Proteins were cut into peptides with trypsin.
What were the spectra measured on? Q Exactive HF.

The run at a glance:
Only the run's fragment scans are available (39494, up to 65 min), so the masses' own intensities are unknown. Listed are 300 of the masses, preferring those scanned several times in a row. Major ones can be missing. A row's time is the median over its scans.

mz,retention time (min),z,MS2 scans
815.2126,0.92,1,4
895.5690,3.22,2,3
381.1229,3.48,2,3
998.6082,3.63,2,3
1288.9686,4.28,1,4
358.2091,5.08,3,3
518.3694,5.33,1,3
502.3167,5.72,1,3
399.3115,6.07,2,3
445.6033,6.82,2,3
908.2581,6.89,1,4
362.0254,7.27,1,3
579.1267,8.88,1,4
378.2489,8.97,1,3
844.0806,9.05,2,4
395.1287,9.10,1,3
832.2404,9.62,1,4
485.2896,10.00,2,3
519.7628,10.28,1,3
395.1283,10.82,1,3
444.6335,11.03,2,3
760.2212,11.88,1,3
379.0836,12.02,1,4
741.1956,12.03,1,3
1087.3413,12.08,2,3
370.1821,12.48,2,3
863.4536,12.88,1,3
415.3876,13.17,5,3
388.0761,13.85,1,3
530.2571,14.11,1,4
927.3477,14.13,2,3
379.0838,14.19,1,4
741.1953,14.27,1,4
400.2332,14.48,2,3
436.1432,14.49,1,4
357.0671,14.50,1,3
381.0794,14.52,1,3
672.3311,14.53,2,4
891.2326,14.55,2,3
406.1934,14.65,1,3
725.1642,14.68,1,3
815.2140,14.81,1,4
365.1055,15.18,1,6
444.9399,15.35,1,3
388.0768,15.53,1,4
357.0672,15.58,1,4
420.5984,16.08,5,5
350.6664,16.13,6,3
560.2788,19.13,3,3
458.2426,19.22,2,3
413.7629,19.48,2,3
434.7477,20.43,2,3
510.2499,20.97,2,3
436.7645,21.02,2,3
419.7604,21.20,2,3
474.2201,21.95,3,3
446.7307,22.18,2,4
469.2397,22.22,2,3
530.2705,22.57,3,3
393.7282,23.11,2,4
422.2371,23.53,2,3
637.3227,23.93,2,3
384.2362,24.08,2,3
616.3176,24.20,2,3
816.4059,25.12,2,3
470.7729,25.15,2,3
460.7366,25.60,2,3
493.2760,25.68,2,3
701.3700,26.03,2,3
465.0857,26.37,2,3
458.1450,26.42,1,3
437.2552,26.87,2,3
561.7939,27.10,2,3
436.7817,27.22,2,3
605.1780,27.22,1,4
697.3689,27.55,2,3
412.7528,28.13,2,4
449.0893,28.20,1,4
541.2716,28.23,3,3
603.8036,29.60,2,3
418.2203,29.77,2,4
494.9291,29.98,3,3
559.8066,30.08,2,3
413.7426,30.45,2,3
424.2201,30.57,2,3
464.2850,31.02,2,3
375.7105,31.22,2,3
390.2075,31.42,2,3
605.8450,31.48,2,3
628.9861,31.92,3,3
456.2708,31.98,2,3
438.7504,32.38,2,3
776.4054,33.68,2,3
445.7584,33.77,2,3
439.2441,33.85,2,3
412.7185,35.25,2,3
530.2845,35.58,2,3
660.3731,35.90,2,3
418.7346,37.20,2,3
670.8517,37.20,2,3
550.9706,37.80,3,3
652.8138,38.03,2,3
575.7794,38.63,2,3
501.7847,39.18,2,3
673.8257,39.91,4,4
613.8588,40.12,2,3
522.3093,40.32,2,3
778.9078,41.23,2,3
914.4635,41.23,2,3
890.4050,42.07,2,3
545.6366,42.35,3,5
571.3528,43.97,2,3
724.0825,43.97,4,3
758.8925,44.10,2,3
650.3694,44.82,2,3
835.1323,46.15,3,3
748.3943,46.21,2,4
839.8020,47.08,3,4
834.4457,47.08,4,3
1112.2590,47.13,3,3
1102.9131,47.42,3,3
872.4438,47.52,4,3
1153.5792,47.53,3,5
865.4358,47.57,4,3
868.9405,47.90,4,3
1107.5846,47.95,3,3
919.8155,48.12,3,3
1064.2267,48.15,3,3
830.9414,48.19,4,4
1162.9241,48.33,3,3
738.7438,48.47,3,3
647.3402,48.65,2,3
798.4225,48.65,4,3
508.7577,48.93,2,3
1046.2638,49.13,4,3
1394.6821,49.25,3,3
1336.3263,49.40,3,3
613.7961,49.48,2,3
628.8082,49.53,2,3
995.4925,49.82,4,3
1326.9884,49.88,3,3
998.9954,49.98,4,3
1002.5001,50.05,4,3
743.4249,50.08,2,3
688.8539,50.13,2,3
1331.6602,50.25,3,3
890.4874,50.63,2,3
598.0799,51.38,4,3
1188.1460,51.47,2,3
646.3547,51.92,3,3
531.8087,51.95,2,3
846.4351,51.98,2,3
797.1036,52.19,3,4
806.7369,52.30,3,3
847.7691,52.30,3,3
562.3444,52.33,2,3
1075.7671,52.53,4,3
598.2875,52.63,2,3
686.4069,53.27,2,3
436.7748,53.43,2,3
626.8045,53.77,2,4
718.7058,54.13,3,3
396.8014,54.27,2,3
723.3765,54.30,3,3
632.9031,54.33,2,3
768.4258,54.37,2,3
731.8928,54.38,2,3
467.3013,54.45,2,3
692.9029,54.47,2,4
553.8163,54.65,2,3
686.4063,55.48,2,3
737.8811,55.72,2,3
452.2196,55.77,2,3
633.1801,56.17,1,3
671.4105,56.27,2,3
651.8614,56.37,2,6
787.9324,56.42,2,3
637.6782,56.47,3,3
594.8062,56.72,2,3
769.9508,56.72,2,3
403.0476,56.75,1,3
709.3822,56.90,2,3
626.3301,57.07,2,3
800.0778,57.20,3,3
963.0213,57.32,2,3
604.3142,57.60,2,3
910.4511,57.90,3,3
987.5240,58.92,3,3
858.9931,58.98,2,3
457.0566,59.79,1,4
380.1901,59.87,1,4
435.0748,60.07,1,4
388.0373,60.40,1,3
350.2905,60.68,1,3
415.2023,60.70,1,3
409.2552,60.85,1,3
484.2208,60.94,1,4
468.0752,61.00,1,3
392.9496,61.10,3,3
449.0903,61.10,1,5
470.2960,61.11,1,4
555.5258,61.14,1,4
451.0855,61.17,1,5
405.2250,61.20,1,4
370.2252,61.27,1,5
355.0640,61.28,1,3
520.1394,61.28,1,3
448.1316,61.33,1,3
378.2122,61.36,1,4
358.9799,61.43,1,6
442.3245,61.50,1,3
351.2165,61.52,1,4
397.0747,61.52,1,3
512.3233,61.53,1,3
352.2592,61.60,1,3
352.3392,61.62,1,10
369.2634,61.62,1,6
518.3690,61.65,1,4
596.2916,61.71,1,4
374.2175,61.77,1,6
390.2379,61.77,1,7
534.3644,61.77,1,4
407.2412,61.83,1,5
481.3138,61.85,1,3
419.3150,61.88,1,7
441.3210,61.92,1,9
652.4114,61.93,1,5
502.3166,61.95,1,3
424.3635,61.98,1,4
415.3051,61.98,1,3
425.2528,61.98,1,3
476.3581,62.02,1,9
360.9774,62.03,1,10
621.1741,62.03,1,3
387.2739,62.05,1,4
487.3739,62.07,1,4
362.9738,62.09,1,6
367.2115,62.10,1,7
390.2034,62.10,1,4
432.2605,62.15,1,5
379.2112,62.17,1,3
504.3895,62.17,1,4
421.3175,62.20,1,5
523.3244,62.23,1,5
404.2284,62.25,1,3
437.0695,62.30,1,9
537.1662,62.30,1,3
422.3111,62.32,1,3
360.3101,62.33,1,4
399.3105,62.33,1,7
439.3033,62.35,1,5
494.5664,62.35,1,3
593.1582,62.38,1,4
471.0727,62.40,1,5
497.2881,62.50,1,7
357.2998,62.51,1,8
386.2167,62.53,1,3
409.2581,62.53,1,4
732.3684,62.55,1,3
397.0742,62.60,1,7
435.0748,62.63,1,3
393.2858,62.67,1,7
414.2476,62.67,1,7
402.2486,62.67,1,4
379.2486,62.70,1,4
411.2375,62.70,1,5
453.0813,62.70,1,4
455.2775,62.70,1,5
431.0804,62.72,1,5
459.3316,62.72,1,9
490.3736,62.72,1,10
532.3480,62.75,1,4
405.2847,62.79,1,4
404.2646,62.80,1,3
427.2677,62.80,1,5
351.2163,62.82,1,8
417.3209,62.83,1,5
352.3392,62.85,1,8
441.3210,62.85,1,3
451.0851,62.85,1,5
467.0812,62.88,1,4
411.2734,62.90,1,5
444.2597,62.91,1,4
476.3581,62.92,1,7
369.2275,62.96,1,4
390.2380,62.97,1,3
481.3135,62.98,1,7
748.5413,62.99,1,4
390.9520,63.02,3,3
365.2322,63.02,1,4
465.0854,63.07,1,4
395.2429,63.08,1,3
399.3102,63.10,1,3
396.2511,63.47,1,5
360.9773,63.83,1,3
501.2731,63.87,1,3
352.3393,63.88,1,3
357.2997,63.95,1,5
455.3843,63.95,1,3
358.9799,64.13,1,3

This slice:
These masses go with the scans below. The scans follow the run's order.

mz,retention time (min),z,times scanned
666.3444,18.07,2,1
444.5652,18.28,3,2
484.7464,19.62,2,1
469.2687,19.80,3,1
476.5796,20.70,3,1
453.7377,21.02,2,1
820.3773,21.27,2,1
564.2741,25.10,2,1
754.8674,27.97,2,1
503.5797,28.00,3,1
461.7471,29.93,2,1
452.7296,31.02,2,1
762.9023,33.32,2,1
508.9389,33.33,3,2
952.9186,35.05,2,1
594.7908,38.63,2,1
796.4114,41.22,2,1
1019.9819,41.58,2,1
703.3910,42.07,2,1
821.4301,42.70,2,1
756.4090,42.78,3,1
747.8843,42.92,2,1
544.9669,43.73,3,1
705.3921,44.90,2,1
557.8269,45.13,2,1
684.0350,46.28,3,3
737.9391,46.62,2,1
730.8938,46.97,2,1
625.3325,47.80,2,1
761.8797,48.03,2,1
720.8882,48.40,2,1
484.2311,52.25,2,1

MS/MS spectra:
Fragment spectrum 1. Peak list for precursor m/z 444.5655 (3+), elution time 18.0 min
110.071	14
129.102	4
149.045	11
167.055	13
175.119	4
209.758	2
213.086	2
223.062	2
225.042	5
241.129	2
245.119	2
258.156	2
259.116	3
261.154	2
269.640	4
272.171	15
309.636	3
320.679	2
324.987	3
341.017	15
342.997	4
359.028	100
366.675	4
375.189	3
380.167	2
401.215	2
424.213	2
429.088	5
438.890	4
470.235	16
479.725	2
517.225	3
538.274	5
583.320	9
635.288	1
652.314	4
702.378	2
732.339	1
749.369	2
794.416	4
Fragment assignments: y1 +R = 175.119, y2 +P = 272.171, y3 +E = 401.215, y4 +H = 538.274, y4 2+ = 269.640, y5 +N = 652.314, y6 +P = 749.369, y6 2+ = 375.189, b2 +TR = 258.156, b4 +PD = 470.235, b5 +L = 583.320, b7 +PN = 794.416, y5-NH3 = 635.288, y6-NH3 = 732.339, y6-NH3 2+ = 366.675, b2-NH3 = 241.129, prec-NH3 3+ = 438.890, immonium H = 110.071
Likeliest peptide: TRPDLPNHEPR, 99%

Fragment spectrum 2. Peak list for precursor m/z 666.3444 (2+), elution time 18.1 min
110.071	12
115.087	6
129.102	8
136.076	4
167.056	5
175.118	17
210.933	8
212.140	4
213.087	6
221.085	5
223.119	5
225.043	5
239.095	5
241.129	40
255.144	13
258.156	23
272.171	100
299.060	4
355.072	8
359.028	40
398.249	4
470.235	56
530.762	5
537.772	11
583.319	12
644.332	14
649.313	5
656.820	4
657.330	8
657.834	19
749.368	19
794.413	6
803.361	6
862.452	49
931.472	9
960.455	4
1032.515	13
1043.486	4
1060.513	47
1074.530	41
The same neutral mass as scan 1, in a different charge state and at about the same time. Shared peaks include scan 1's b2, b4, b5, b7, y1, y2 and y6.
Fragment assignments: y1 +R = 175.118, y2 +P = 272.171, y6 = 749.368, y7 +L = 862.452, y9 +PD = 1074.530, y9 2+ = 537.772, b2 +TR = 258.156, b4 +PD = 470.235, b5 +L = 583.319, b7 +PN = 794.413, b8 +H = 931.472, b9 +E = 1060.513, b9 2+ = 530.762, y2-NH3 = 255.144, y8-NH3 = 960.455, b2-NH3 = 241.129, b9-NH3 = 1043.486, a9 = 1032.515, prec-NH3 2+ = 657.834, int PD = 213.087, immonium H = 110.071
Likeliest peptide: TRPDLPNHEPR, 99%

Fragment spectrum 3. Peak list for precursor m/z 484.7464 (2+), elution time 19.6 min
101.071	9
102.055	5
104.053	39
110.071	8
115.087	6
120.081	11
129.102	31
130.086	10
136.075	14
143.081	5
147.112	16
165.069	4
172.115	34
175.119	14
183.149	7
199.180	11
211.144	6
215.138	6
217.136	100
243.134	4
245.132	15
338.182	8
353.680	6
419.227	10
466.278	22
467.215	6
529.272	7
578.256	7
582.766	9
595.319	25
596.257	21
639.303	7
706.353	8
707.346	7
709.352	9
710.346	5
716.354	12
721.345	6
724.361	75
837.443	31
Fragment assignments: y1 +K = 147.112, y3 +YR = 466.278, y4 +E = 595.319, y5 +E = 724.361, y6 +L = 837.443, y6 2+ = 419.227, b2 +ML = 245.132, y1-H2O = 129.102, y1-NH3 = 130.086, y5-H2O = 706.353, y5-H2O 2+ = 353.680, a2 = 217.136, int LE-CO = 215.138, int LE = 243.134, int EEYR = 578.256, immonium E = 102.055, immonium M = 104.053, immonium Y = 136.075
Likeliest peptide: MLEEYRK, 99%

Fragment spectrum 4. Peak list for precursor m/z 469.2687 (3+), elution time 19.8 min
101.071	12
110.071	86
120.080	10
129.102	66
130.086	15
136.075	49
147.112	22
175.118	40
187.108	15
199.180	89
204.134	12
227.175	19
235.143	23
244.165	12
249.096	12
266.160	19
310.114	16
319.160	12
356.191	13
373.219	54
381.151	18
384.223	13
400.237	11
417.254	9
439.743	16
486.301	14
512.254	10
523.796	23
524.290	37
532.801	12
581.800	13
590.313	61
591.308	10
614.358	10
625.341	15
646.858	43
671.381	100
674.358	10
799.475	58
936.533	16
Fragment assignments: y1 +R = 175.118, y3 +PT = 373.219, y4 +L = 486.301, y5 +Q = 614.358, y6 +G = 671.381, y7 +K = 799.475, y8 +H = 936.533, y9 2+ +Q = 532.801, y10 2+ +D = 590.313, y11 2+ +L = 646.858, b2 +LL = 227.175, y3-NH3 = 356.191, y4-NH3 2+ = 235.143, y9-H2O 2+ = 523.796, y9-NH3 2+ = 524.290, y10-NH3 2+ = 581.800, a2 = 199.180, int HK = 266.160, int DQH = 381.151, immonium Q = 101.071, immonium H = 110.071
Likeliest peptide: LLDQHKGQLPTR, 99%

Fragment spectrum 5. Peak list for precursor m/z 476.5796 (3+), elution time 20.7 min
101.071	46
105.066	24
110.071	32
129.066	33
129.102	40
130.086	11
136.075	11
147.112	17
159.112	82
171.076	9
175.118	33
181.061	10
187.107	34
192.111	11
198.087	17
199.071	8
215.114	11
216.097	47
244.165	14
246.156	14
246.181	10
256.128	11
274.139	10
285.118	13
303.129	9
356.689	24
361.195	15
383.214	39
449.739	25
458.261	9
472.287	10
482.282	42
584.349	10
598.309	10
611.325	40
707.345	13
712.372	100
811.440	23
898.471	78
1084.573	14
Fragment assignments: y1 +R = 175.118, y2 +A = 246.156, y3 +H = 383.214, y3 2+ = 192.111, y4 +V = 482.282, y5 +E = 611.325, y6 +T = 712.372, y6 2+ = 356.689, y7 +V = 811.440, y8 +S = 898.471, y8 2+ = 449.739, y10 +SV = 1084.573, b2 +GA = 129.066, b3 +S = 216.097, y11-NH3 2+ = 598.309, b3-H2O = 198.087, a2 = 101.071, int SV-CO = 159.112, int SV = 187.107, int SVS-H2O = 256.128, int SVS = 274.139, int SQS-H2O = 285.118, int SQS = 303.129, immonium H = 110.071
Likeliest peptide: GASQSVSVTEVHAR, 99%

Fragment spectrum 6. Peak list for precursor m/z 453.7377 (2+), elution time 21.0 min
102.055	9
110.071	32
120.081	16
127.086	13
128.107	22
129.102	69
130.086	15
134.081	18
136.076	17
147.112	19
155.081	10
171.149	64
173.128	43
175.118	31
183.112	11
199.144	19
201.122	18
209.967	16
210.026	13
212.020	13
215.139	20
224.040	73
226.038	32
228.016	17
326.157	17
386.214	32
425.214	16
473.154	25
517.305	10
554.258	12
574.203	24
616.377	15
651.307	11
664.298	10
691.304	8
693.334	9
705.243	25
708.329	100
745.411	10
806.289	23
Fragment assignments: y1 +R = 175.118, y3 +YS = 425.214, y4 +E = 554.258, y5 +P = 651.307, y5 2+ = 326.157, y6 +G = 708.329, b2 +VV = 199.144, y6-NH3 = 691.304, a2 = 171.149, immonium E = 102.055, immonium Y = 136.076
Likeliest peptide: VVGPEYSR, 90%

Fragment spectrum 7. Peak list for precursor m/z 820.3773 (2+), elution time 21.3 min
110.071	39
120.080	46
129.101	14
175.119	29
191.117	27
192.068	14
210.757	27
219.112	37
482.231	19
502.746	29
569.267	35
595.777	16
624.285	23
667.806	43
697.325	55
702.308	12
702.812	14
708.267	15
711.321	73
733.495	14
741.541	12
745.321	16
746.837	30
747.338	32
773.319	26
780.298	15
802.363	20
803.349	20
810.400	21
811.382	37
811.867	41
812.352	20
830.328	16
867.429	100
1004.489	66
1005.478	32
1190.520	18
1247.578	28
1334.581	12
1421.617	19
Fragment assignments: y1 +R = 175.119, y4 +GSY = 482.231, y5 +S = 569.267, y6 +Q = 697.325, y7 +I = 810.400, y8 +G = 867.429, y9 +H = 1004.489, y9 2+ = 502.746, y11 2+ +GE = 595.777, y12 +G = 1247.578, y12 2+ = 624.285, y13 2+ +S = 667.806, y14 +S = 1421.617, y14 2+ = 711.321, y15 2+ +A = 746.837, b2 +FA = 219.112, b8 = 773.319, b9 +G = 830.328, y14-H2O 2+ = 702.308, y14-NH3 2+ = 702.812, a2 = 191.117, a8 = 745.321, prec-H2O 2+ = 811.382, prec-NH3 2+ = 811.867, immonium H = 110.071, immonium F = 120.080, y15 2+ isotope = 747.338
Likeliest peptide: FASSGGEHGIQSGSYR, 99%

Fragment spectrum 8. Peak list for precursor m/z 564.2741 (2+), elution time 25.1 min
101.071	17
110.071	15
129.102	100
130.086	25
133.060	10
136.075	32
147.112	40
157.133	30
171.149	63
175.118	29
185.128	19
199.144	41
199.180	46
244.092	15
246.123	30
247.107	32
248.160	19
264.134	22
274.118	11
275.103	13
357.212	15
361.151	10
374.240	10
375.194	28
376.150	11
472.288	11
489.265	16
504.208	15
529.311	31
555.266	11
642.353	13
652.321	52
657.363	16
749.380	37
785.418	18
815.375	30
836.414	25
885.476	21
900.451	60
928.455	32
Fragment assignments: y1 +K = 147.112, y3 +QV = 374.240, y4 +D = 489.265, y6 +PY = 749.380, y6 2+ = 375.194, y7 +S = 836.414, y1-H2O = 129.102, y1-NH3 = 130.086, y3-NH3 = 357.212, b2-H2O = 274.118, b2-NH3 = 275.103, b3-H2O = 361.151, a1 = 101.071, a2 = 264.134, prec-H2O 2+ = 555.266, int PYD = 376.150, int PYDQ = 504.208, immonium Y = 136.075
Likeliest peptide: QYSPYDQVK, 99%

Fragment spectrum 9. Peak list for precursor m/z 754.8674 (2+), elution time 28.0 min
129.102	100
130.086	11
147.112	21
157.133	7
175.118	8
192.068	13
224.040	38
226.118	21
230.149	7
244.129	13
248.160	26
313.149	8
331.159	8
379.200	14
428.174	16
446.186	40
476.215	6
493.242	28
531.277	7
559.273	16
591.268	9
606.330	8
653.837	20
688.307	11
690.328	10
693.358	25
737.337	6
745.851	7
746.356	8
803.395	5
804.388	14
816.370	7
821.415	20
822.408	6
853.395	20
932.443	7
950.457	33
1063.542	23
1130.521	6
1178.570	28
Fragment assignments: y1 +K = 147.112, y2 +T = 248.160, y3 +M = 379.200, y4 +N = 493.242, y5 +I = 606.330, y6 +S = 693.358, y7 +Q = 821.415, y8 +E = 950.457, y9 +L = 1063.542, y10 +D = 1178.570, y11 2+ +K = 653.837, b3 +SDK = 331.159, b4 +D = 446.186, b5 +L = 559.273, b6 +E = 688.307, b7 +Q = 816.370, b10 +SIN = 1130.521, y1-H2O = 129.102, y1-NH3 = 130.086, y2-H2O = 230.149, y4-NH3 = 476.215, y7-NH3 = 804.388, y8-H2O = 932.443, b3-H2O = 313.149, b4-H2O = 428.174, a5 = 531.277, prec-NH3 2+ = 746.356, int DK = 244.129
Likeliest peptide: SDKDLEQSINMTK, 99%

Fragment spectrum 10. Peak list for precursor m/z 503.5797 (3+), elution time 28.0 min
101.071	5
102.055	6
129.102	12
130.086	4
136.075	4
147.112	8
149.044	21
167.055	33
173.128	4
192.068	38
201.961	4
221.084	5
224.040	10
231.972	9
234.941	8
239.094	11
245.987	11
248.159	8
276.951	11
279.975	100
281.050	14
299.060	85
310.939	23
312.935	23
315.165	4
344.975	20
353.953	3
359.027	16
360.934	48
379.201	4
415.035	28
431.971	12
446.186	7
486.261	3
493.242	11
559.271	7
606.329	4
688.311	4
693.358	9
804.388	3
The same neutral mass as scan 9, at another charge and at about the same time. Recurring here: scan 9's b5, b6, y1, y2, y3, y4, y5 and y6.
Fragment assignments: y1 +K = 147.112, y2 +T = 248.159, y3 +M = 379.201, y4 +N = 493.242, y5 +I = 606.329, y6 +S = 693.358, b4 = 446.186, b5 +L = 559.271, b6 +E = 688.311, y1-H2O = 129.102, y1-NH3 = 130.086, y7-NH3 = 804.388, immonium Q = 101.071, immonium E = 102.055
Likeliest peptide: SDKDLEQSINMTK, 90%

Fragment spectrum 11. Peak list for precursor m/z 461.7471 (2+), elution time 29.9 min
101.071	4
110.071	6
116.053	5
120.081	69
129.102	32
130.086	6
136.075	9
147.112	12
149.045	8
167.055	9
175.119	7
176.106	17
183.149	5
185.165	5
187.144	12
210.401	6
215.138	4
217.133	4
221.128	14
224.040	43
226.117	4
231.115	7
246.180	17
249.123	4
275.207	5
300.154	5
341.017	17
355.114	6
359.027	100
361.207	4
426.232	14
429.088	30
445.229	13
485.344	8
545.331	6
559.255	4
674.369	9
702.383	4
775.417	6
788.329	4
Fragment assignments: y1 +K = 147.112, y2 +V = 246.180, y3 +D = 361.207, y5 +LA = 545.331, y6 +E = 674.369, y7 +T = 775.417, b2 +FT = 249.123, y1-H2O = 129.102, y1-NH3 = 130.086, b2-H2O = 231.115, a2 = 221.128, int LAD = 300.154, immonium F = 120.081
Likeliest peptide: FTELADVK, 99%

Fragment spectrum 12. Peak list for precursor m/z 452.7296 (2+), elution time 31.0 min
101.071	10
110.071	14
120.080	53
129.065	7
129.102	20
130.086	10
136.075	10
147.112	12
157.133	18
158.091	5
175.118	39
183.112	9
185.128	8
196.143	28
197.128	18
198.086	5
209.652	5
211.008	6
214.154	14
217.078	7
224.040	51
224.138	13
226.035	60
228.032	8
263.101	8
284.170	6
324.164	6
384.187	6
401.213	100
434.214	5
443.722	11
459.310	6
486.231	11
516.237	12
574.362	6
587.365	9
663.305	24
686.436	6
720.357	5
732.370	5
Fragment assignments: y1 +R = 175.118, y3 +PE = 401.213, y4 +D = 516.237, y5 +F = 663.305, y1-NH3 = 158.091, y3-NH3 = 384.187, b2-H2O = 224.138, b4-H2O = 486.231, a1 = 101.071, a2 = 214.154, prec-H2O 2+ = 443.722, int FD = 263.101, immonium F = 120.080
Likeliest peptide: QLFDPER, 98%

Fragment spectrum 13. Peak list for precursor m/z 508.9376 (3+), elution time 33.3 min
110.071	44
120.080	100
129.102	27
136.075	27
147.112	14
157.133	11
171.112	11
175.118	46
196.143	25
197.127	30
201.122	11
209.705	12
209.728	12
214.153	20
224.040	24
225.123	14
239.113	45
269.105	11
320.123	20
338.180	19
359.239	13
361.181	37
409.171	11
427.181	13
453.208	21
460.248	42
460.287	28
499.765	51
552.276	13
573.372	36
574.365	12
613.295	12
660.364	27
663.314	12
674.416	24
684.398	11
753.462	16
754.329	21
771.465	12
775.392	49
Fragment assignments: y1 +R = 175.118, y3 +AL = 359.239, y4 +T = 460.287, y5 +L = 573.372, y6 +T = 674.416, y7 +P = 771.465, b2 +TH = 239.113, b3 +V = 338.180, b4 +D = 453.208, b5 +V = 552.276, b7 +SD = 754.329, y7-H2O = 753.462, immonium H = 110.071
Likeliest peptide: THVDVSDPTLTALR, 99%

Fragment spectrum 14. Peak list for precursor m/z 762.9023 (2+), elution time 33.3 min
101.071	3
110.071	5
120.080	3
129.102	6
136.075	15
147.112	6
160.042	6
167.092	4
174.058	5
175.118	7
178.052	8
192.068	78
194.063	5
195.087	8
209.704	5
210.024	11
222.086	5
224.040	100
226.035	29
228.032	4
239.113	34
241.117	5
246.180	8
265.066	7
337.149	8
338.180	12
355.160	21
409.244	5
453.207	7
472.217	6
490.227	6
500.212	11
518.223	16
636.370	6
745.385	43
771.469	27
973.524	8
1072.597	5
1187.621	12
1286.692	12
Same neutral mass as scan 13, at another charge and at about the same time. Shared peaks include that scan's b2, b3, b4, y1 and y7.
Fragment assignments: y1 +R = 175.118, y7 = 771.469, y9 +SD = 973.524, y10 +V = 1072.597, y11 +D = 1187.621, y12 +V = 1286.692, b2 +TH = 239.113, b3 +V = 338.180, b4 +D = 453.207, immonium H = 110.071
Likeliest peptide: THVDVSDPTLTALR, 90%

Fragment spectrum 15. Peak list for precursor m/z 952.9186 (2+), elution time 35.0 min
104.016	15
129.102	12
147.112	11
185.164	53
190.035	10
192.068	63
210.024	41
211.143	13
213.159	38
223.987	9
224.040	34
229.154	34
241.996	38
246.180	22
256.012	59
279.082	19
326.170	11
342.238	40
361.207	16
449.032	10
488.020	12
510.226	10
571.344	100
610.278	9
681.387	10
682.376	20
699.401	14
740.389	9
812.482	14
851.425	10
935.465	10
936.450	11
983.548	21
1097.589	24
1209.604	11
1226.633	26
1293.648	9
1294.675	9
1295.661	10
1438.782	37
Fragment assignments: none made
Likeliest peptide: unidentified

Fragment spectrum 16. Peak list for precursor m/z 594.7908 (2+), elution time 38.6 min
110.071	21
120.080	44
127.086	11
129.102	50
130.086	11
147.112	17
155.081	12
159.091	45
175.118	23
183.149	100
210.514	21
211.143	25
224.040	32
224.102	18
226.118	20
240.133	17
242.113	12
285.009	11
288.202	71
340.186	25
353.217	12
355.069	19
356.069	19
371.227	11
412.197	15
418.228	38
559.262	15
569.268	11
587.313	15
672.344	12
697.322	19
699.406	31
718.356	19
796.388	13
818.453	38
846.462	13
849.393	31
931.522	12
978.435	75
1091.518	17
Fragment assignments: y1 +R = 175.118, y2 +L = 288.202, y5 +SPD = 587.313, y6 +M = 718.356, y7 +M = 849.393, y8 +E = 978.435, y9 +I = 1091.518, b2 +PI = 211.143, b3 +E = 340.186, a2 = 183.149
Likeliest peptide: PIEMMSPDLR, 99%

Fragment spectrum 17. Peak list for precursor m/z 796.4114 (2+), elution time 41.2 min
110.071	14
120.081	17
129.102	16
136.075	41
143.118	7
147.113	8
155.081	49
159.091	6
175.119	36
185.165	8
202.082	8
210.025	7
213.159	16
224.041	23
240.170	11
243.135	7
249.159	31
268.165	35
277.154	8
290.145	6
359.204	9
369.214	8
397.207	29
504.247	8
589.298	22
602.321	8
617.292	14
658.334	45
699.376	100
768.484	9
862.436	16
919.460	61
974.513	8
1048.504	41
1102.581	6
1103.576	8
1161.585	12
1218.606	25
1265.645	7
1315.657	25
Fragment assignments: y1 +R = 175.119, y2 +D = 290.145, y5 +AQI = 602.321, y6 +P = 699.376, y7 +Y = 862.436, y8 +G = 919.460, y9 +E = 1048.504, y10 +L = 1161.585, y11 +G = 1218.606, y12 +P = 1315.657, y12 2+ = 658.334, b2 +LY = 277.154, a2 = 249.159, int PG = 155.081, int LE = 243.135, int PGL = 268.165, int PGLE = 397.207, int PGLEGY = 617.292, immonium Y = 136.075
Likeliest peptide: LYPGLEGYPAQIDR, 99%

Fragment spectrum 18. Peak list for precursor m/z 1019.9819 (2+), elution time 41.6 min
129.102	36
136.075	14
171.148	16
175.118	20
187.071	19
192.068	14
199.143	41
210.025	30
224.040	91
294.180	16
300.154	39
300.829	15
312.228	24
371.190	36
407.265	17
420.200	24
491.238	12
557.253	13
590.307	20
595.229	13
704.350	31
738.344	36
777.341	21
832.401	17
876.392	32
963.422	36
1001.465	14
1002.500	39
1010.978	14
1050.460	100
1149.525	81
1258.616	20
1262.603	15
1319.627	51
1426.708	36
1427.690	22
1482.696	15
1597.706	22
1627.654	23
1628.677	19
Fragment assignments: y1 +R = 175.118, y3 +C[+71.0371]A = 420.200, y4 +A = 491.238, y5 +V = 590.307, y6 +N = 704.350, y8 +GD = 876.392, y9 +S = 963.422, y10 +S = 1050.460, y11 +V = 1149.525, y12 +I = 1262.603, y13 +G = 1319.627, y14 +Y = 1482.696, y15 +D = 1597.706, b2 +DA = 187.071, b3 +L = 300.154, b4 +A = 371.190, b6 +AD = 557.253, b8 +YG = 777.341, prec-H2O 2+ = 1010.978, immonium Y = 136.075
Likeliest peptide: DALAADYGIVSSGDNVAC[+71.0371]AR, 90%

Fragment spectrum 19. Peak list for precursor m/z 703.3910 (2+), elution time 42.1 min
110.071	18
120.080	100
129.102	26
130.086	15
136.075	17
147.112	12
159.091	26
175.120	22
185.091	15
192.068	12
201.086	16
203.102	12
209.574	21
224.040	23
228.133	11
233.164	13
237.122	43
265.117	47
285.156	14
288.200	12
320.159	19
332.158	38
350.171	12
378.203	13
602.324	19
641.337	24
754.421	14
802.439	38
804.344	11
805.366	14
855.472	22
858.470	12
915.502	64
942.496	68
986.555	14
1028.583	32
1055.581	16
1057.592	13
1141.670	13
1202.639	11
Fragment assignments: y1 +K = 147.112, y8 = 915.502, y9 +L = 1028.583, y10 +L = 1141.670, b2 +TY = 265.117, b3 +L = 378.203, b10 = 1202.639, y1-H2O = 129.102, y1-NH3 = 130.086, a2 = 237.122, immonium Y = 136.075
Likeliest peptide: TYLLPDKSRQGK, 90%
Probably co-isolated: TTFISTISHELR (2+), giving y1 = 175.120, b2 = 203.102, y2 = 288.200, b3 = 350.171, y5 = 641.337, y6 = 754.421, y7 = 855.472, y8 = 942.496, y9 = 1055.581

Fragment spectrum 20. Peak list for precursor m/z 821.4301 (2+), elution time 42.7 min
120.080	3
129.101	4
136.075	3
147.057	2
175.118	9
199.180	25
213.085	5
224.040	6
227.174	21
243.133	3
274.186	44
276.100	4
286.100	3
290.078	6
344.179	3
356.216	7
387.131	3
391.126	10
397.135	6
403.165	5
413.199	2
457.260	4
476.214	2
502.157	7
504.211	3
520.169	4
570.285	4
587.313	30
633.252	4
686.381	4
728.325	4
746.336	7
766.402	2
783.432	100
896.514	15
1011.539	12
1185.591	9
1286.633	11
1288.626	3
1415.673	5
Fragment assignments: y1 +R = 175.118, y2 +V = 274.186, y5 +PTD = 587.313, y6 +V = 686.381, y7 +P = 783.432, y8 +I = 896.514, y9 +D = 1011.539, y10 +C[+71.0371] = 1185.591, y11 +T = 1286.633, y12 +E = 1415.673, b2 +LL = 227.174, b3 +E = 356.216, b4 +T = 457.260, b6 +C[+71.0371]D = 746.336, y5-NH3 = 570.285, y7-NH3 = 766.402, b6-H2O = 728.325, a2 = 199.180, int LE = 243.133, int TC[+71.0371] = 276.100, int C[+71.0371]D = 290.078, int LET = 344.179, int TC[+71.0371]D = 391.126, int C[+71.0371]DI = 403.165, int VPTD = 413.199, int TC[+71.0371]DI = 504.211, int ETC[+71.0371]D = 520.169
Likeliest peptide: LLETC[+71.0371]DIPVPTDVR, 90%

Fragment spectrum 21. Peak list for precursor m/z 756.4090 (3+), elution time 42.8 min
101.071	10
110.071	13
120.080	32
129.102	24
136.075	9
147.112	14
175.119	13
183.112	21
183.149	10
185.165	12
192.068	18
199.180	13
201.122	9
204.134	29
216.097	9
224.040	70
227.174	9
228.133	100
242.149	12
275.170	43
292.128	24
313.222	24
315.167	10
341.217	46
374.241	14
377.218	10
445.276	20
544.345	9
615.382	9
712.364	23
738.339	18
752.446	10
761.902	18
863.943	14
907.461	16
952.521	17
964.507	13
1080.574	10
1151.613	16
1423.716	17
Fragment assignments: y1 +K = 147.112, y2 +G = 204.134, y3 +A = 275.170, y4 +V = 374.241, y5 +A = 445.276, y6 +V = 544.345, y7 +A = 615.382, y8 +H = 752.446, y10 +AE = 952.521, y11 +Q = 1080.574, y12 +A = 1151.613, y15 +GSQ = 1423.716, y15 2+ = 712.364, y16 2+ +V = 761.902, y18 2+ +GF = 863.943, y19 2+ +S = 907.461, b3 +GAV = 228.133, b4 +I = 341.217, y1-H2O = 129.102, a2 = 101.071, a4 = 313.222, int LS-H2O = 183.112, int IL-CO = 199.180, int LS = 201.122, int SQ = 216.097, int IL = 227.174, int AVA = 242.149, int SGF = 292.128, immonium H = 110.071, immonium F = 120.080
Likeliest peptide: GAVILSGFVGSQAQAEHAVAVAGK, 99%

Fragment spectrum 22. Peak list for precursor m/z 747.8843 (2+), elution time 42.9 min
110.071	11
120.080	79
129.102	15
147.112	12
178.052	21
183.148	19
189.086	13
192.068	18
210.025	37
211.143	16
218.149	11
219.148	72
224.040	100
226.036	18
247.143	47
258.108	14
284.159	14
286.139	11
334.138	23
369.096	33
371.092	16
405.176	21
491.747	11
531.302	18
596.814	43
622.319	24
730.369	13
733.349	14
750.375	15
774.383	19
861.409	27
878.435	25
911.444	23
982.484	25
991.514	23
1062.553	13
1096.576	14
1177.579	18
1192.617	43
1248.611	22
Fragment assignments: y1 +K = 147.112, y2 +A = 218.149, y6 = 622.319, y7 +Q = 750.375, y8 +Q = 878.435, y9 +I = 991.514, y10 +A = 1062.553, y11 +D = 1177.579, y12 +A = 1248.611, b2 +VF = 247.143, y1-H2O = 129.102, y7-NH3 = 733.349, y8-NH3 = 861.409, a2 = 219.148, int ADA = 258.108, int FAD = 334.138, int FADA = 405.176, immonium F = 120.080
Likeliest peptide: VFADAIQQGFEAAK, 99%

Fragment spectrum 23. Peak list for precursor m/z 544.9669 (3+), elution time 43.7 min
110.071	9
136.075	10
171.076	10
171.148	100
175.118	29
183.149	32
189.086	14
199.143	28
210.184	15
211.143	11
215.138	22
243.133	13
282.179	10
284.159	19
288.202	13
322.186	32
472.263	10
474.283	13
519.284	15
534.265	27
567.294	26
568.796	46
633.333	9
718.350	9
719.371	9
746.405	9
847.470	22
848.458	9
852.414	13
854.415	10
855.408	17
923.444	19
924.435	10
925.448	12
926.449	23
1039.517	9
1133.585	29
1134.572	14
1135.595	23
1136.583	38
Fragment assignments: none made
Likeliest peptide: no peptide assigned

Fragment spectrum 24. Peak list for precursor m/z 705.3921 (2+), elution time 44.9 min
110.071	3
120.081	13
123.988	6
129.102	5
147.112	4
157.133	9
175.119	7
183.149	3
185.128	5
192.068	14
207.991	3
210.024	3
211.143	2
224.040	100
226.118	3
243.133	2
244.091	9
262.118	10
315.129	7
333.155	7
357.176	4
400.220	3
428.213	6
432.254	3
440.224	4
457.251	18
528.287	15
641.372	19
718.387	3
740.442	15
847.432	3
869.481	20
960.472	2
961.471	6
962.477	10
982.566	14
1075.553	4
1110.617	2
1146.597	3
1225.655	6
Fragment assignments: y1 +R = 175.119, y4 +PQG = 457.251, y5 +A = 528.287, y6 +L = 641.372, y7 +V = 740.442, y8 +E = 869.481, y9 +L = 982.566, y11 +GA = 1110.617, y12 +D = 1225.655, b2 +AL = 185.128, b4 +DG = 357.176, b5 +A = 428.213, y4-NH3 = 440.224, a2 = 157.133, a5 = 400.220, int DGA = 244.091
Likeliest peptide: ALDGALEVLAPQGR, 99%

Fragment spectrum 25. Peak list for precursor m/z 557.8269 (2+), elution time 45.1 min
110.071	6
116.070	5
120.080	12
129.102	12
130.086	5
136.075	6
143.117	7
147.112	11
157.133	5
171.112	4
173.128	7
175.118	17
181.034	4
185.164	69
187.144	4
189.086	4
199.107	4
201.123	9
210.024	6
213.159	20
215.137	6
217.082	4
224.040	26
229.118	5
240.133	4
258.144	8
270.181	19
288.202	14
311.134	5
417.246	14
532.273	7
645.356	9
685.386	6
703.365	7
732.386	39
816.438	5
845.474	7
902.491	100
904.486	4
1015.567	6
Fragment assignments: y1 +R = 175.118, y2 +L = 288.202, y3 +E = 417.246, y4 +D = 532.273, y5 +I = 645.356, y6 +S = 732.386, y7 +L = 845.474, y8 +G = 902.491, y9 +I = 1015.567, b2 +VI = 213.159, b3 +G = 270.181, a2 = 185.164, int IG-CO = 143.117, int IG = 171.112, int LS-CO = 173.128, int LS = 201.123, int ID = 229.118, int GLS-H2O = 240.133, int GLS = 258.144
Likeliest peptide: VIGLSIDELR, 99%

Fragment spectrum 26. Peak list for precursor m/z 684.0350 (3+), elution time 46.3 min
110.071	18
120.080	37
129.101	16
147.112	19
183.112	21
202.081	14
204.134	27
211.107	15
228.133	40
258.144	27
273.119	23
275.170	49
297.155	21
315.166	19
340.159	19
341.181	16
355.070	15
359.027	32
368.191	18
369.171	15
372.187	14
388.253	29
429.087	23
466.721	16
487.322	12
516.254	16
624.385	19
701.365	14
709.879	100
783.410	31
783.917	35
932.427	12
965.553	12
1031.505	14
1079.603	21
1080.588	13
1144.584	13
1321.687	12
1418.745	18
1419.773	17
Fragment assignments: y1 +K = 147.112, y2 +G = 204.134, y3 +A = 275.170, y4 +I = 388.253, y5 +V = 487.322, y6 +H = 624.385, y9 +PLM = 965.553, y11 +GG = 1079.603, y14 +GGQ = 1321.687, y15 +P = 1418.745, y15 2+ = 709.879, y16 2+ +F = 783.410, b2 +LN = 228.133, b3 +S = 315.166, y1-H2O = 129.101, y3-NH3 = 258.144, y15-NH3 2+ = 701.365, b2-NH3 = 211.107, b3-H2O = 297.155, b4-H2O = 368.191, b4-NH3 = 369.171, int NS = 202.081, int NSA = 273.119, int PGGQ = 340.159, int NSAV = 372.187, immonium H = 110.071, immonium F = 120.080, y16 2+ isotope = 783.917
Likeliest peptide: LNSAVFPGGQGGPLMHVIAGK, 99%

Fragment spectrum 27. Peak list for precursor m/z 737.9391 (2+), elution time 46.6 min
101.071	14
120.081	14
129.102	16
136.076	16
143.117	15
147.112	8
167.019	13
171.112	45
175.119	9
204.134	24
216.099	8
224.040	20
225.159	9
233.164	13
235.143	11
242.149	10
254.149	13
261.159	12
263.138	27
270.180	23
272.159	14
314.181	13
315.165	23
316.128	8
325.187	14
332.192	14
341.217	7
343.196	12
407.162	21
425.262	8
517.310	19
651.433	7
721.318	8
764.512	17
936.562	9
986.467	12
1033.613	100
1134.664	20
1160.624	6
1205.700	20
Fragment assignments: y1 +R = 175.119, y3 +HI = 425.262, y5 +LL = 651.433, y6 +I = 764.512, y8 +GD = 936.562, y9 +P = 1033.613, y9 2+ = 517.310, y10 +T = 1134.664, y11 +A = 1205.700, b2 +VA = 171.112, b3 +V = 270.180, b4 +A = 341.217, a2 = 143.117, int AVA = 242.149, int VAT-H2O = 254.149, int VAT = 272.159, int AVAT = 343.196
Likeliest peptide: VAVATPGDILLHIR, 99%

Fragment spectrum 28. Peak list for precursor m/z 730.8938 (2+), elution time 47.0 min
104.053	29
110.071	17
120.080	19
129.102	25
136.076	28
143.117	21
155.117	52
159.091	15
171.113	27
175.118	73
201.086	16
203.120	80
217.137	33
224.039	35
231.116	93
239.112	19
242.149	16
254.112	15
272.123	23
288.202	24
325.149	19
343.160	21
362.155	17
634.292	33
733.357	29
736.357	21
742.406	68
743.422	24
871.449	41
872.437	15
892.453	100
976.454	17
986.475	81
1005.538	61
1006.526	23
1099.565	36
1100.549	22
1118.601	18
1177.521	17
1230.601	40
Fragment assignments: y1 +R = 175.118, y2 +I = 288.202, y6 = 736.357, y8 +GV = 892.453, y9 +L = 1005.538, b2 +EA = 201.086, b3 +A = 272.123, b4 +A = 343.160, b3-H2O = 254.112, b4-H2O = 325.149, immonium M = 104.053
Likeliest peptide: EAAALLGVSEMTIR, 99%
Probably co-isolated: VMMIDEPELLDR (2+), giving b2 = 231.116, b3 = 362.155, y6 = 742.406, y7 = 871.449, y8 = 986.475, y9 = 1099.565, y10 = 1230.601

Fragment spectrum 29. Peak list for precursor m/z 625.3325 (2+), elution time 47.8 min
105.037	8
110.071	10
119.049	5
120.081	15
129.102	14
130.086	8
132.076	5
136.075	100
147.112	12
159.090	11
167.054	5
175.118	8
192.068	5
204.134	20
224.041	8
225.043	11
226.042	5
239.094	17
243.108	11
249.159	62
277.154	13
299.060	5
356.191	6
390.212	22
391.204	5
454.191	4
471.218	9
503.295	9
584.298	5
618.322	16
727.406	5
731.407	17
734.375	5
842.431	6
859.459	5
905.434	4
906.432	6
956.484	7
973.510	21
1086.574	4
Fragment assignments: y1 +K = 147.112, y2 +G = 204.134, y3 +W = 390.212, y4 +L = 503.295, y5 +D = 618.322, y6 +L = 731.407, y7 +Q = 859.459, y8 +N = 973.510, b2 +YL = 277.154, y1-H2O = 129.102, y1-NH3 = 130.086, y8-NH3 = 956.484, b7-H2O = 842.431, a2 = 249.159, int NQ = 243.108, int LNQ = 356.191, int NQLD = 471.218, immonium Y = 136.075, immonium W = 159.090
Likeliest peptide: YLNQLDLWGK, 99%

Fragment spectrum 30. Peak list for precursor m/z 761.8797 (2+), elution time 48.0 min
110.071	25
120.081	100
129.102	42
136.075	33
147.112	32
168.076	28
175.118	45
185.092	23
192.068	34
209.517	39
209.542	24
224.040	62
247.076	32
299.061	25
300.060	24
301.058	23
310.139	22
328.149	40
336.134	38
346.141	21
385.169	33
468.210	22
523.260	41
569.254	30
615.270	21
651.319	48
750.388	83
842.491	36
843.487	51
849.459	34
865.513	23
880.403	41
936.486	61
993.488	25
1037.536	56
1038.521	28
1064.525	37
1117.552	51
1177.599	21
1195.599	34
Fragment assignments: y1 +R = 175.118, y7 = 880.403, y8 +I = 993.488, y9 +A = 1064.525, y10 +I = 1177.599, b2 +MD = 247.076, b3 +V = 346.141, immonium Y = 136.075
Likeliest peptide: MDVIAIYEVEQGR, 99%

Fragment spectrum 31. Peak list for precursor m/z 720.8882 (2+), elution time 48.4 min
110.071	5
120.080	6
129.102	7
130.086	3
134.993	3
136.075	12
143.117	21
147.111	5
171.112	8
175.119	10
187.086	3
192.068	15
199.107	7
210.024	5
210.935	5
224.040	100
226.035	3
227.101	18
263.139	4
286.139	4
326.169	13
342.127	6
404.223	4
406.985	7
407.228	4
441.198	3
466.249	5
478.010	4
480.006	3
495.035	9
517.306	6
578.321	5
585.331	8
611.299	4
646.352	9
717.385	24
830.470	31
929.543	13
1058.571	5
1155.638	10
Fragment assignments: y1 +R = 175.119, y3 +TQ = 404.223, y4 +I = 517.306, y5 +E = 646.352, y6 +A = 717.385, y7 +I = 830.470, y8 +V = 929.543, y9 +E = 1058.571, y10 +P = 1155.638, y10 2+ = 578.321, b2 +GL = 171.112, b3 +D = 286.139, b6 +PEV = 611.299, y7-NH3 2+ = 407.228, a2 = 143.117, int LDP = 326.169, int DPE = 342.127, int DPEV = 441.198
Likeliest peptide: GLDPEVIAEITQR, 99%

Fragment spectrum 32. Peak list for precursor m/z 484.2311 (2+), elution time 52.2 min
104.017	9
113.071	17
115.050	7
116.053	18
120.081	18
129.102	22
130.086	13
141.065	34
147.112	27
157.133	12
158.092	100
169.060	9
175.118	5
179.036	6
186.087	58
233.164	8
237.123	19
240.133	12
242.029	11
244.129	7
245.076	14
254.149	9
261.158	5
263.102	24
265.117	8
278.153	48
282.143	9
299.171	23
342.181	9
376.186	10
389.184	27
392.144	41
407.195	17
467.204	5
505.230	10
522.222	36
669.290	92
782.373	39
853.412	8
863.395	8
Fragment assignments: y1 +K = 147.112, y2 +M = 278.153, y3 +E = 407.195, y4 +D = 522.222, y5 +F = 669.290, y6 +I = 782.373, y7 +A = 853.412, b2 +NA = 186.087, b3 +I = 299.171, y1-H2O = 129.102, y1-NH3 = 130.086, y3-H2O = 389.184, b2-NH3 = 169.060, b3-NH3 = 282.143, a2 = 158.092, int IF-CO = 233.164, int DE = 245.076, int IF = 261.158, int FD = 263.102, int IFD = 376.186, int FDE = 392.144, int IFDE = 505.230, immonium F = 120.081
Likeliest peptide: NAIFDEMK, 99%

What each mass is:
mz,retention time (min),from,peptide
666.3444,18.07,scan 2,TRPDLPNHEPR
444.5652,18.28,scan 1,TRPDLPNHEPR
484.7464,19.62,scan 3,MLEEYRK
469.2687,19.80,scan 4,LLDQHKGQLPTR
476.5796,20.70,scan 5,GASQSVSVTEVHAR
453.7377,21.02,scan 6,VVGPEYSR
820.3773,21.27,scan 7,FASSGGEHGIQSGSYR
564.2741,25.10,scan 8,QYSPYDQVK
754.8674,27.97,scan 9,SDKDLEQSINMTK
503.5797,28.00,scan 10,SDKDLEQSINMTK
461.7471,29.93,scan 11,FTELADVK
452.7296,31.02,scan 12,QLFDPER
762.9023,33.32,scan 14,THVDVSDPTLTALR
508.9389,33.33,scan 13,THVDVSDPTLTALR
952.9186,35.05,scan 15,unknown
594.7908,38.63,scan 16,PIEMMSPDLR
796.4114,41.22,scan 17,LYPGLEGYPAQIDR
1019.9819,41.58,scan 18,DALAADYGIVSSGDNVAC[+71.0371]AR
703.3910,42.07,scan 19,TYLLPDKSRQGK
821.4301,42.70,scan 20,LLETC[+71.0371]DIPVPTDVR
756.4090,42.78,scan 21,GAVILSGFVGSQAQAEHAVAVAGK
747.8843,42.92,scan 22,VFADAIQQGFEAAK
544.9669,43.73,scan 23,unknown
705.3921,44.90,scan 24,ALDGALEVLAPQGR
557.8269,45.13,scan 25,VIGLSIDELR
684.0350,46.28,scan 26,LNSAVFPGGQGGPLMHVIAGK
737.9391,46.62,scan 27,VAVATPGDILLHIR
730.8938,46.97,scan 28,EAAALLGVSEMTIR
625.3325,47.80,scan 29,YLNQLDLWGK
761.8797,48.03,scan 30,MDVIAIYEVEQGR
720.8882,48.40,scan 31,GLDPEVIAEITQR
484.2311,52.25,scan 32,NAIFDEMK